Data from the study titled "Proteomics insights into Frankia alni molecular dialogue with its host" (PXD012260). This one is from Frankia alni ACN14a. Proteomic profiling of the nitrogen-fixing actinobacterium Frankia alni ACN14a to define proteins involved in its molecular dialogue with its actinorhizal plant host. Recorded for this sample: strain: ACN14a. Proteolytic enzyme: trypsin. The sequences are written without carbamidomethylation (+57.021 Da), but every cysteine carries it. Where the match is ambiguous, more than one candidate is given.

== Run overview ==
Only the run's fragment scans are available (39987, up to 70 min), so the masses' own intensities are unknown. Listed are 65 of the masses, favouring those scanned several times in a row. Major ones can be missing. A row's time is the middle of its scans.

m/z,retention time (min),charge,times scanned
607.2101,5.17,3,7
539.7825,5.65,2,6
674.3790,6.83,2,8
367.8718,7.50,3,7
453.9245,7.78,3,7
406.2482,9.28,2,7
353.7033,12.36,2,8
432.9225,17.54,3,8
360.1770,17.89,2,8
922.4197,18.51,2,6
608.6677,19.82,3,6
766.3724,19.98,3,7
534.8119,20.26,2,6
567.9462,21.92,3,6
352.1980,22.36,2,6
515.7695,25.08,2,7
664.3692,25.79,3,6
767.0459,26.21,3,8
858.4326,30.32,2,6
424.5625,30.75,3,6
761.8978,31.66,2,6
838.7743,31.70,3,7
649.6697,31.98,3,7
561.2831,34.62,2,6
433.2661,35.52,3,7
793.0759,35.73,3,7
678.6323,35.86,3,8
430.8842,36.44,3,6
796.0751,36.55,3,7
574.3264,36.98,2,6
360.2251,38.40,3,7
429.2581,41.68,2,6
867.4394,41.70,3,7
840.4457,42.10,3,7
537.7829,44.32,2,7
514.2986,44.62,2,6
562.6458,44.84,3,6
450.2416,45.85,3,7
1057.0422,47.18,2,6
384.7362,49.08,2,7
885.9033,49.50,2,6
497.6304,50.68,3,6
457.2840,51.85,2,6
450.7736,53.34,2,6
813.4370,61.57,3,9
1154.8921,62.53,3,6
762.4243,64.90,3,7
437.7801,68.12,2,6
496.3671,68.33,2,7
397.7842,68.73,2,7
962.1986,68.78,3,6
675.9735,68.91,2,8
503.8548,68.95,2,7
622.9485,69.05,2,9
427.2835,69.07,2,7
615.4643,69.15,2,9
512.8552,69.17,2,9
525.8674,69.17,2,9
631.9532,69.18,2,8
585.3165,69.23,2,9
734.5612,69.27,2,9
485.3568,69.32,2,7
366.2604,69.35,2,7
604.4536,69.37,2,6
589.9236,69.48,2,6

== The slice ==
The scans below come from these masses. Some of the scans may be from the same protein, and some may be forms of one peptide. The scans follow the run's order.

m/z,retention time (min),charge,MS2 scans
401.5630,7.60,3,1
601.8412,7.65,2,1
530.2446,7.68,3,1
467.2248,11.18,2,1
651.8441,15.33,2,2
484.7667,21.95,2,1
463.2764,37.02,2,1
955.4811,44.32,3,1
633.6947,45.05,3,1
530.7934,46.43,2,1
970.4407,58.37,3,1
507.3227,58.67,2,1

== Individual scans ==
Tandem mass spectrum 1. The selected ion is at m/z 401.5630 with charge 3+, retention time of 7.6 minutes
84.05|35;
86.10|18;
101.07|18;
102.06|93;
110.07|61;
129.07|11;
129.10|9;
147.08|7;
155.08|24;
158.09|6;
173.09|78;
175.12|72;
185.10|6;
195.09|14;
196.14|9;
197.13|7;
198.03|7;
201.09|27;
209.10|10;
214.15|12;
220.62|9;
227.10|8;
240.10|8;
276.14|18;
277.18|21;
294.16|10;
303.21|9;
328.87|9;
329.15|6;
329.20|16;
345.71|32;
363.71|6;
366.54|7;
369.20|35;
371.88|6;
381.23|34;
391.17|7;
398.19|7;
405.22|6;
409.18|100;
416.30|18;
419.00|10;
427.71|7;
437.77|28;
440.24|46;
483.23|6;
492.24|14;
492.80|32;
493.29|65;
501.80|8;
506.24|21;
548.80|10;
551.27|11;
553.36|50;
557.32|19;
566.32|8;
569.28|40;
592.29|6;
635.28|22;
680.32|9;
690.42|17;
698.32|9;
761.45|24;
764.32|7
Peak identities: {"y1 +R": 175.12, "y2 +K": 303.21, "y3 +L": 416.30, "y4 +H": 553.36, "y4²⁺": 277.18, "y5 +H": 690.42, "y5²⁺": 345.71, "y6 +A": 761.45, "y6²⁺": 381.23, "y7²⁺ +I": 437.77, "y8²⁺ +Q": 501.80, "y9²⁺ +E": 566.32, "b2 +AE": 201.09, "b3 +Q": 329.15, "y1-NH3": 158.09, "y8-NH3²⁺": 493.29, "y9-H2O²⁺": 557.32, "a2": 173.09, "int(AH)": 209.10, "immonium E-H2O": 84.05, "immonium L/I": 86.10, "immonium Q": 101.07, "immonium E": 102.06, "immonium H": 110.07}
Peptide: AEQIAHHLKR
Estimated confidence: confident, 99%
Other contenders: none
From: Nucleoside phosphorylase domain-containing protein (FRAAL3911, Q0RIW1)
Likely interfering peptide: HGVDPEEAGHR (3+, m/z 401.85): b2 195.09, b3 294.16, y3 369.20, b4 409.18, y4 440.24, b5 506.24, y5 569.28, b6 635.28, y6 698.32, b7 764.32

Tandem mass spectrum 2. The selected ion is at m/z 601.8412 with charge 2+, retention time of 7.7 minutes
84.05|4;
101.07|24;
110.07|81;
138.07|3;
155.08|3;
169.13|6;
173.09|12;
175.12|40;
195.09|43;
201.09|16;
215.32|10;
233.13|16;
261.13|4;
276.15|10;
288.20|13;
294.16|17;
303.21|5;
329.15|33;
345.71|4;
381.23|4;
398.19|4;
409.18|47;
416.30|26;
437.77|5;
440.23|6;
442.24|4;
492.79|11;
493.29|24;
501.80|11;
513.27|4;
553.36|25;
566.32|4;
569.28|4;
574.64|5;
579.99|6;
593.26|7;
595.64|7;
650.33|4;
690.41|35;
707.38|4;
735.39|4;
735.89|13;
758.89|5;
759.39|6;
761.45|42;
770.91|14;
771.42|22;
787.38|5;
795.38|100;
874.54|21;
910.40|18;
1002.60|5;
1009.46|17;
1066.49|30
The same neutral mass as scan 1, at another charge and at about the same time. The peaks in common include scan 1's y4, y5, y5²⁺, y6, y6²⁺, y7²⁺, y8²⁺ and y9²⁺.
Peak identities: {"y1 +R": 175.12, "y2 +K": 303.21, "y3 +L": 416.30, "y4 +H": 553.36, "y5 +H": 690.41, "y5²⁺": 345.71, "y6 +A": 761.45, "y6²⁺": 381.23, "y7 +I": 874.54, "y7²⁺": 437.77, "y8 +Q": 1002.60, "y8²⁺": 501.80, "y9²⁺ +E": 566.32, "b2 +AE": 201.09, "b3 +Q": 329.15, "b4 +I": 442.24, "b5 +A": 513.27, "b6 +H": 650.33, "b7 +H": 787.38, "y8-NH3²⁺": 493.29, "a2": 173.09, "a7": 759.39, "immonium E-H2O": 84.05, "immonium Q": 101.07, "immonium H": 110.07}
Peptide: AEQIAHHLKR
Estimated confidence: confident, 99%
Other contenders: none
From: Nucleoside phosphorylase domain-containing protein (FRAAL3911, Q0RIW1)
Likely interfering peptide: HGVDPEEAGHR (2+, m/z 602.28): b2 195.09, b3 294.16, b4 409.18, y4 440.23, y5 569.28, y7 795.38, y8 910.40, y10 1066.49

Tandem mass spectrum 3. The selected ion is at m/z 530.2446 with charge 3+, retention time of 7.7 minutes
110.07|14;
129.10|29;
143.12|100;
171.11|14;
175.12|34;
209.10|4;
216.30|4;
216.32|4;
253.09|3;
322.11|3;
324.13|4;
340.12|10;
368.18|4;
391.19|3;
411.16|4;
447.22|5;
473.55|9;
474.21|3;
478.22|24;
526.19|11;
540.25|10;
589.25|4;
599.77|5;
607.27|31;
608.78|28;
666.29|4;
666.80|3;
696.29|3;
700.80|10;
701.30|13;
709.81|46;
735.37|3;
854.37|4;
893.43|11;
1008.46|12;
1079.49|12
Peak identities: {"y1 +R": 175.12, "y3 +TD": 391.19, "y4 +S": 478.22, "y5 +E": 607.27, "y6 +K": 735.37, "y6²⁺": 368.18, "y8 +GT": 893.43, "y8²⁺": 447.22, "y9 +D": 1008.46, "y10 +A": 1079.49, "y10²⁺": 540.25, "y11²⁺ +H": 608.78, "y12²⁺ +D": 666.29, "y13²⁺ +S": 709.81, "y13³⁺": 473.55, "b2 +GI": 171.11, "b7": 696.29, "b9 +GT": 854.37, "b12²⁺ +KES": 599.77, "y5-H2O": 589.25, "y13-H2O²⁺": 700.80, "y13-NH3²⁺": 701.30, "a2": 143.12, "int(HA)": 209.10, "int(SDH-H2O)": 322.11, "int(DHA)": 324.13, "int(SDH)": 340.12, "int(SDHA)": 411.16, "immonium H": 110.07}
Peptide: GISDHADGTKESTDR
Estimated confidence: confident, 99%
Other contenders: none
From: Nucleoside phosphorylase domain-containing protein (FRAAL3911, Q0RIW1)

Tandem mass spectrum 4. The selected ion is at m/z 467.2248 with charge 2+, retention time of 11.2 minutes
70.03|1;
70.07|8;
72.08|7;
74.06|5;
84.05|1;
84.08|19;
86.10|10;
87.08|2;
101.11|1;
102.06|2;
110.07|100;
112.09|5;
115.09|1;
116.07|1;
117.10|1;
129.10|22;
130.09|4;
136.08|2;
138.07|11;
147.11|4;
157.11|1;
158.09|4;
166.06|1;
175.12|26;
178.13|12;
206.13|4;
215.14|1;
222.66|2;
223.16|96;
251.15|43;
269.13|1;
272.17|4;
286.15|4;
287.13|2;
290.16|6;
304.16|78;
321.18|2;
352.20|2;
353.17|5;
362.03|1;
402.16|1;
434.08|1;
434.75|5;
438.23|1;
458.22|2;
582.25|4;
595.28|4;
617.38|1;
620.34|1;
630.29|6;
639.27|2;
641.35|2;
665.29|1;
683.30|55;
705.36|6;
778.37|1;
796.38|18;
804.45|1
Peak identities: {"y1 +R": 175.12, "y2 +E": 304.16, "y4 +YD": 582.25, "y5 +T": 683.30, "y6 +I": 796.38, "b2 +HI": 251.15, "b3 +T": 352.20, "b5 +YD": 630.29, "y1-H2O": 157.11, "y1-NH3": 158.09, "y2-H2O": 286.15, "y2-NH3": 287.13, "y3-NH3": 402.16, "y5-H2O": 665.29, "y6-H2O": 778.37, "a2": 223.16, "parent-H2O²⁺": 458.22, "int(IT)": 215.14, "immonium T": 74.06, "immonium E-H2O": 84.05, "immonium L/I": 86.10, "immonium E": 102.06, "immonium H": 110.07, "immonium R-NH3": 112.09, "immonium Y": 136.08}
Peptide: HITYDER
Estimated confidence: confident, 99%
Other contenders: none
From: AB hydrolase-1 domain-containing protein (FRAAL2568, Q0RMN2)

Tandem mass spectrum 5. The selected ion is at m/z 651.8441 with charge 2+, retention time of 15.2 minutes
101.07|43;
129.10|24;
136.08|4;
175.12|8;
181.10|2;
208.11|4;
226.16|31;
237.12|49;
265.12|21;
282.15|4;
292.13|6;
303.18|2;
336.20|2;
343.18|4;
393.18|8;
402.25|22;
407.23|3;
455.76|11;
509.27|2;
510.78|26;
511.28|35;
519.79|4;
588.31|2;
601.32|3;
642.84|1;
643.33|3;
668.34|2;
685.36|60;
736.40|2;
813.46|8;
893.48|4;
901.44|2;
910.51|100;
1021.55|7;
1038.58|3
Peak identities: {"y1 +R": 175.12, "y8": 910.51, "y8²⁺": 455.76, "y9 +Q": 1038.58, "y9²⁺": 519.79, "y10²⁺ +Y": 601.32, "b2 +TY": 265.12, "b3 +Q": 393.18, "y8-NH3": 893.48, "y9-NH3": 1021.55, "y9-H2O²⁺": 510.78, "y9-NH3²⁺": 511.28, "a2": 237.12, "parent-H2O²⁺": 642.84, "parent-NH3²⁺": 643.33, "int(YQ)": 292.13, "immonium Q": 101.07, "immonium Y": 136.08}
Peptide: TYQHRGGRTAR
Estimated confidence: likely, 70%
Other contenders: something else, unlikely, 30%
From: DEAD-box RNA helicase (Partial) (FRAAL4403, Q0RHI1), if the peptide is right

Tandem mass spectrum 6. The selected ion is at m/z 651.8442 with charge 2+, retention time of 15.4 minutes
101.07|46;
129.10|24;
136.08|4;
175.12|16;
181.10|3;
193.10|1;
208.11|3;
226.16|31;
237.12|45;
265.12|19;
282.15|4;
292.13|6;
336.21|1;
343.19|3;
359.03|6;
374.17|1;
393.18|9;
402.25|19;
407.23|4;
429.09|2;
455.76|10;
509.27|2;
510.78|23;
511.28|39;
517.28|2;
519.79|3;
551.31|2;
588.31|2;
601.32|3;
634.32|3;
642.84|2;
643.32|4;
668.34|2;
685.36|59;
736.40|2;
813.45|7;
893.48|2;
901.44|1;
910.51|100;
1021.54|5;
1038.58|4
Peak identities: {"y1 +R": 175.12, "y8": 910.51, "y8²⁺": 455.76, "y9 +Q": 1038.58, "y9²⁺": 519.79, "y10²⁺ +Y": 601.32, "b2 +TY": 265.12, "b3 +Q": 393.18, "y8-NH3": 893.48, "y9-NH3": 1021.54, "y9-H2O²⁺": 510.78, "y9-NH3²⁺": 511.28, "b5-H2O": 668.34, "a2": 237.12, "parent-H2O²⁺": 642.84, "parent-NH3²⁺": 643.32, "int(YQ)": 292.13, "immonium Q": 101.07, "immonium Y": 136.08}
Peptide: TYQHRGGRTAR
Estimated confidence: likely, 65%
Other contenders: something else, unlikely, 35%
From: DEAD-box RNA helicase (Partial) (FRAAL4403, Q0RHI1), if the peptide is right

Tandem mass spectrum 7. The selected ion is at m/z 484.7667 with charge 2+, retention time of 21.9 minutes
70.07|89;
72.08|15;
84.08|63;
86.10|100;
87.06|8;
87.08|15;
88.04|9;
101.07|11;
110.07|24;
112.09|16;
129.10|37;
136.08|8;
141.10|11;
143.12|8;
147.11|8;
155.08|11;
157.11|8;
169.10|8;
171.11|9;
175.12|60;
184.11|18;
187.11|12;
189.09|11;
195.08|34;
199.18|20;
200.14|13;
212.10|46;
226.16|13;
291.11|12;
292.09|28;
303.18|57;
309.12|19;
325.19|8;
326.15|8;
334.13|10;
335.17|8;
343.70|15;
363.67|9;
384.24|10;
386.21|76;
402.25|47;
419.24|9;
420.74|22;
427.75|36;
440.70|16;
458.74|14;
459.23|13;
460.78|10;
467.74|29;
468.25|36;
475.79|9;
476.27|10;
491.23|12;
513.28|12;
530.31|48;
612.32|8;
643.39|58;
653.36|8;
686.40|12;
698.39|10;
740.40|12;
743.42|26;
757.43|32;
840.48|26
Peak identities: {"y1 +R": 175.12, "y3 +GA": 303.18, "y4 +V": 402.25, "y5 +Q": 530.31, "y6 +L": 643.39, "y7 +N": 757.43, "y8²⁺ +P": 427.75, "b2 +NP": 212.10, "b3 +N": 326.15, "y1-H2O": 157.11, "y4-H2O": 384.24, "y5-NH3": 513.28, "y7-NH3": 740.40, "y8-NH3²⁺": 419.24, "b2-NH3": 195.08, "b3-NH3": 309.12, "a1": 87.06, "a2": 184.11, "int(PNL)": 325.19, "immonium P": 70.07, "immonium V": 72.08, "immonium L/I": 86.10, "immonium Q": 101.07, "immonium R-NH3": 112.09}
Peptide: NPNLQVGAR
Estimated confidence: confident, 99%
Other contenders: none
From: AB hydrolase-1 domain-containing protein (FRAAL2568, Q0RMN2)

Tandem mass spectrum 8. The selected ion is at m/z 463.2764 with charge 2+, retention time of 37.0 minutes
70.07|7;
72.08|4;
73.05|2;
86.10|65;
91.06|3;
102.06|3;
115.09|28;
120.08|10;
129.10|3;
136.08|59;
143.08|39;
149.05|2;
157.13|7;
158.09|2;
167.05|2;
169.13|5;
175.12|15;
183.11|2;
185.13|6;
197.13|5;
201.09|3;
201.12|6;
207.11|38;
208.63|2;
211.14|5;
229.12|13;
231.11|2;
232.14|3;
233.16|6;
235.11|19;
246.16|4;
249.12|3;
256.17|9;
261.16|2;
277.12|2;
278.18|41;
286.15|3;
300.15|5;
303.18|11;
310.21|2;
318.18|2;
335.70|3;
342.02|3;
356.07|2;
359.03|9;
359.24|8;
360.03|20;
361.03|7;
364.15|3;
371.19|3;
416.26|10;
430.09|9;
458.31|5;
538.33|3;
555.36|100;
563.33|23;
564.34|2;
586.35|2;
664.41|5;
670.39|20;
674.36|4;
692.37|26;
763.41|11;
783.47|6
Peak identities: {"y1 +R": 175.12, "y2 +A": 246.16, "y3 +L": 359.24, "y4 +V": 458.31, "y5 +P": 555.36, "y5²⁺": 278.18, "y6 +D": 670.39, "y6²⁺": 335.70, "y7 +L": 783.47, "b2 +AA": 143.08, "b3 +L": 256.17, "b4 +D": 371.19, "y1-NH3": 158.09, "y5-NH3": 538.33, "a2": 115.09, "int(AL-CO)": 157.13, "int(PV-CO)": 169.13, "int(AL)": 185.13, "int(PV)": 197.13, "int(LD-CO)": 201.12, "int(LD)": 229.12, "int(ALD)": 300.15, "int(PVL)": 310.21, "immonium P": 70.07, "immonium V": 72.08, "immonium L/I": 86.10}
Peptide: AALDPVLAR
Estimated confidence: confident, 99%
Other contenders: none
From: AB hydrolase-1 domain-containing protein (FRAAL2568, Q0RMN2)
Likely interfering peptide: YAEFLAGR (2+, m/z 463.74): y2 232.14, b2 235.11, y3 303.18, b3 364.15, y4 416.26, y5 563.33, y6 692.37, y7 763.41

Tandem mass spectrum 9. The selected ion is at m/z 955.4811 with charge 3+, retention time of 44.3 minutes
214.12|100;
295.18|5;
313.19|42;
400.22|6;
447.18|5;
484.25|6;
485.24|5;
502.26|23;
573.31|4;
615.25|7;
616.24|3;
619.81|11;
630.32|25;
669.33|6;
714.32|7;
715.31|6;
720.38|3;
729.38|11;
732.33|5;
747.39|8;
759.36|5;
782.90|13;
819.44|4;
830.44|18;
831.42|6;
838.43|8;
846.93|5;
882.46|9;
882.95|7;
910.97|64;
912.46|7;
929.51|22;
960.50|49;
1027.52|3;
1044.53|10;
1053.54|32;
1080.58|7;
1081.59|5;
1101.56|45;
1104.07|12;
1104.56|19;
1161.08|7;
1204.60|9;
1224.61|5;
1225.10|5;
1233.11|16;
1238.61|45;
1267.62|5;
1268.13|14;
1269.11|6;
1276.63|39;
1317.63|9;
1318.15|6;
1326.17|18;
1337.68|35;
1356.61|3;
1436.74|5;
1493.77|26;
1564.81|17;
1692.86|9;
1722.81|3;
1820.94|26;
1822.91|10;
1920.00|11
Peak identities: {"y4": 502.26, "y5 +A": 573.31, "y6 +G": 630.32, "y7 +V": 729.38, "y8 +T": 830.44, "y9 +V": 929.51, "y11 +GD": 1101.56, "y12 +H": 1238.61, "y12²⁺": 619.81, "y13 +V": 1337.68, "y13²⁺": 669.33, "y14 +V": 1436.74, "y15 +G": 1493.77, "y15²⁺": 747.39, "y16 +A": 1564.81, "y16²⁺": 782.90, "y17 +Q": 1692.86, "y17²⁺": 846.93, "y19 +GA": 1820.94, "y20 +V": 1920.00, "y20²⁺": 960.50, "y21²⁺ +W": 1053.54, "y22²⁺ +T": 1104.07, "y23²⁺ +N": 1161.08, "y24²⁺ +S": 1204.60, "y25²⁺ +G": 1233.11, "y26²⁺ +S": 1276.63, "y27²⁺ +V": 1326.17, "b2 +NV": 214.12, "b3 +V": 313.19, "b4 +S": 400.22, "b8": 759.36, "b19²⁺": 910.97, "y4-H2O": 484.25, "y4-NH3": 485.24, "y17-NH3²⁺": 838.43, "y25-NH3²⁺": 1224.61, "y26-H2O²⁺": 1267.62, "y26-NH3²⁺": 1268.13, "y27-NH3²⁺": 1317.63, "b3-H2O": 295.18}
Peptide: NVVSGSNTWVGAQAGVVHGDVTVGAPTER
Estimated confidence: confident, 99%
Other contenders: none
From: Nucleoside phosphorylase domain-containing protein (FRAAL3911, Q0RIW1)

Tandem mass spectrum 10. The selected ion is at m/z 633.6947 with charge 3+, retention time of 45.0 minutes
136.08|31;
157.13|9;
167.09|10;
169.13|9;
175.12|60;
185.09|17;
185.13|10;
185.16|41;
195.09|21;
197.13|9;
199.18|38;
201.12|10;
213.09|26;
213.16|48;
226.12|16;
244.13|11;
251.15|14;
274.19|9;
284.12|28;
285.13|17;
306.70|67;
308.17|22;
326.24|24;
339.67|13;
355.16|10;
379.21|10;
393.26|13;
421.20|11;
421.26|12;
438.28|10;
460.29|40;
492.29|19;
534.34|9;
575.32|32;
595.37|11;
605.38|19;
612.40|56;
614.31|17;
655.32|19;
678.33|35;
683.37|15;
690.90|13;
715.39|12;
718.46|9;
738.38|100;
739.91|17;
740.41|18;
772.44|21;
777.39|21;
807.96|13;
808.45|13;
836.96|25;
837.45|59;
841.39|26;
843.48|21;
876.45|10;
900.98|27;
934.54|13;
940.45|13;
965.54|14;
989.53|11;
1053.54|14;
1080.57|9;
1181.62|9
Peak identities: {"y1 +R": 175.12, "y4 +ATI": 460.29, "y5 +D": 575.32, "y6 +Y": 738.38, "y7 +V": 837.45, "y8 +K": 965.54, "y9 +D": 1080.57, "y10 +T": 1181.62, "y12²⁺ +AL": 683.37, "y13²⁺ +L": 739.91, "y14²⁺ +H": 808.45, "y15²⁺ +G": 836.96, "b4": 421.26, "b5 +L": 534.34, "b6 +A": 605.38, "b7 +L": 718.46, "b9 +TD": 934.54, "a2": 199.18, "a4": 393.26, "int(LGH)": 308.17, "int(GHLA)": 379.21, "immonium Y": 136.08}
Peptide: LLGHLALTDKVYDATIR
Estimated confidence: confident, 99%
Other contenders: none
From: tRNA pseudouridine synthase B (rluA, Q0RDS8)
Likely interfering peptide: LVLVYPM[Oxidation]TTGR (2+, m/z 633.35): b2 213.16, b3 326.24, y6 678.33, y7 841.39, y8 940.45, y9 1053.54

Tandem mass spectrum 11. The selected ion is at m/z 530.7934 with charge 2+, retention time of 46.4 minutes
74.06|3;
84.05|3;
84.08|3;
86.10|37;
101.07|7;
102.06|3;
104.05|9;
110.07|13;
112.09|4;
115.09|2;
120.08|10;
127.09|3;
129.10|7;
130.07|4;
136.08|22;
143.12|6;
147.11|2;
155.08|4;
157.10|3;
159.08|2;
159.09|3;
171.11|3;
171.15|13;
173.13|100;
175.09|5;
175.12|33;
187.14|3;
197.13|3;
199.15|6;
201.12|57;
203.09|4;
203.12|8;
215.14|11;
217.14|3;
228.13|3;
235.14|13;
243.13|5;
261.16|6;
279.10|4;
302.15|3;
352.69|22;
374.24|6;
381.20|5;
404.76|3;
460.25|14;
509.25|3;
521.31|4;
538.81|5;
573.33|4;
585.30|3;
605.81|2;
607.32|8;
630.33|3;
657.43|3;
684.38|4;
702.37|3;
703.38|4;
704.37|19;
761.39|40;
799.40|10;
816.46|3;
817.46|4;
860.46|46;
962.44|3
Peak identities: {"y1 +R": 175.12, "y4 +GLD": 460.25, "y5 +F": 607.32, "y6 +P": 704.37, "y6²⁺": 352.69, "y7 +G": 761.39, "y7²⁺": 381.20, "y8 +V": 860.46, "b2 +TV": 201.12, "a1": 74.06, "a2": 173.13, "int(GP-CO)": 127.09, "int(VG-CO)": 129.10, "int(GL-CO)": 143.12, "int(GP)": 155.08, "int(VG)": 157.10, "int(GL)": 171.11, "int(VV-CO)": 171.15, "int(VV)": 199.15, "int(GPF)": 302.15, "immonium L/I": 86.10, "immonium R-NH3": 112.09, "immonium F": 120.08}
Peptide: TVVGPFGLDR
Estimated confidence: confident, 99%
Other contenders: none
From: tRNA pseudouridine synthase B (rluA, Q0RDS8)
Likely interfering peptide: VYDYFLGGK (2+, m/z 531.27): y1 147.11, y3 261.16, y4 374.24, y5 521.31, y7 799.40

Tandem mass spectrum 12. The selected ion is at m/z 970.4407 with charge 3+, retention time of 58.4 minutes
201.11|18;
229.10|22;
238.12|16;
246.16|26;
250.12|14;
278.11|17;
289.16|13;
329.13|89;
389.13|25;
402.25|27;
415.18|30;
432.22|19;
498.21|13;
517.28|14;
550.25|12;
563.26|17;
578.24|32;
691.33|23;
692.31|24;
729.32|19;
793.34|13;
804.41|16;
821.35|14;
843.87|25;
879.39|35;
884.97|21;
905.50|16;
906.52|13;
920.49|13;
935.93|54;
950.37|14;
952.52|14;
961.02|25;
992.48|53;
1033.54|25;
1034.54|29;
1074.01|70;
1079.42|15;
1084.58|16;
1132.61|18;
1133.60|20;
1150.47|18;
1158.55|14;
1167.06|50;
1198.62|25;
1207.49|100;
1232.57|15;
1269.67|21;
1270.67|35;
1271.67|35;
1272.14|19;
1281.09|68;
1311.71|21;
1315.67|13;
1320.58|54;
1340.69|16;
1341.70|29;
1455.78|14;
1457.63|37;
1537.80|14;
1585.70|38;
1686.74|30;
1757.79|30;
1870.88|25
Peak identities: {"y2 +AR": 246.16, "y4 +GE": 432.22, "y5 +M": 563.26, "y7 +EE": 821.35, "y10 +AEE": 1150.47, "y11 +G": 1207.49, "y12 +L": 1320.58, "y13 +H": 1457.63, "y13²⁺": 729.32, "y15 +GA": 1585.70, "y15²⁺": 793.34, "y16 +T": 1686.74, "y16²⁺": 843.87, "y17 +A": 1757.79, "y17²⁺": 879.39, "y18 +L": 1870.88, "y18²⁺": 935.93, "y19²⁺ +I": 992.48, "y20²⁺ +Y": 1074.01, "y21²⁺ +W": 1167.06, "y22²⁺ +M": 1232.57, "y23²⁺ +P": 1281.09, "b3-H2O": 329.13, "int(PM-CO)": 201.11, "int(PM)": 229.10, "int(CPM)": 389.13, "int(PMW)": 415.18, "int(PMWY)": 578.24, "int(PMWYI)": 691.33, "int(PMWYIL)": 804.41}
Peptide: VSCPMWYILATGAHLGAEEEEMGEAR picked at isotope +2
Estimated confidence: confident, 99%
Other contenders: none
From: AB hydrolase-1 domain-containing protein (FRAAL2568, Q0RMN2)

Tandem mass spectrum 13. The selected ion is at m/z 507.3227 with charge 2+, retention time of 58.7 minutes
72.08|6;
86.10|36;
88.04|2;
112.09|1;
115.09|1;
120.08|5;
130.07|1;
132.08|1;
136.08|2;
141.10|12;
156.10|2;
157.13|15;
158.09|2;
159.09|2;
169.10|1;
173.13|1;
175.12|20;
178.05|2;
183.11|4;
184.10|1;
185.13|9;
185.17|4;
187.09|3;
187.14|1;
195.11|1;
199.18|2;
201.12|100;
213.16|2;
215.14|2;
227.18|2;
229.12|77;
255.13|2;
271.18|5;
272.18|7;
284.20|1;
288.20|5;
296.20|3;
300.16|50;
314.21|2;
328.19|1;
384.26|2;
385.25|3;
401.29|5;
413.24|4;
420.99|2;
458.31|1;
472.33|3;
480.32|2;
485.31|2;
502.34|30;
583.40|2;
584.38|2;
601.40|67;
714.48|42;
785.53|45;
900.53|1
Peak identities: none made
Peptide: unidentified

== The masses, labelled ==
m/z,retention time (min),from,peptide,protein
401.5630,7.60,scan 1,AEQIAHHLKR,Nucleoside phosphorylase domain-containing protein (Q0RIW1)
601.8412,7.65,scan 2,AEQIAHHLKR,Nucleoside phosphorylase domain-containing protein (Q0RIW1)
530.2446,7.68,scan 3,GISDHADGTKESTDR,Nucleoside phosphorylase domain-containing protein (Q0RIW1)
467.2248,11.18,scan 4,HITYDER,AB hydrolase-1 domain-containing protein (Q0RMN2)
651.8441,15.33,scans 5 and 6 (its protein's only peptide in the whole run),TYQHRGGRTAR (uncertain),"DEAD-box RNA helicase (Partial) (Q0RHI1), if the peptide is right (rests on one peptide)"
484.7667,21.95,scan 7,NPNLQVGAR,AB hydrolase-1 domain-containing protein (Q0RMN2)
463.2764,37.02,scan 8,AALDPVLAR,AB hydrolase-1 domain-containing protein (Q0RMN2)
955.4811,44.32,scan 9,NVVSGSNTWVGAQAGVVHGDVTVGAPTER,Nucleoside phosphorylase domain-containing protein (Q0RIW1)
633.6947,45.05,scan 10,LLGHLALTDKVYDATIR,rluA
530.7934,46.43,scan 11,TVVGPFGLDR,rluA
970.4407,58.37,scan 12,VSCPMWYILATGAHLGAEEEEMGEAR picked at isotope +2,AB hydrolase-1 domain-containing protein (Q0RMN2)
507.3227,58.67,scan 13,unknown,-

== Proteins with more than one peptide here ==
- Scans 1, 2, 3 and 9: 3 peptides of Nucleoside phosphorylase domain-containing protein (FRAAL3911, Q0RIW1). These scans cover residues 100-109, 183-197 and 247-275 of its 362 residues.
- Scans 4, 7, 8 and 12: 4 peptides of AB hydrolase-1 domain-containing protein (FRAAL2568, Q0RMN2). These scans cover residues 57-63 and 190-233 of its 265 residues.
- Scans 10 and 11: 2 peptides of tRNA pseudouridine synthase B (rluA, Q0RDS8). These scans cover residues 68-84 and 215-224 of its 307 residues.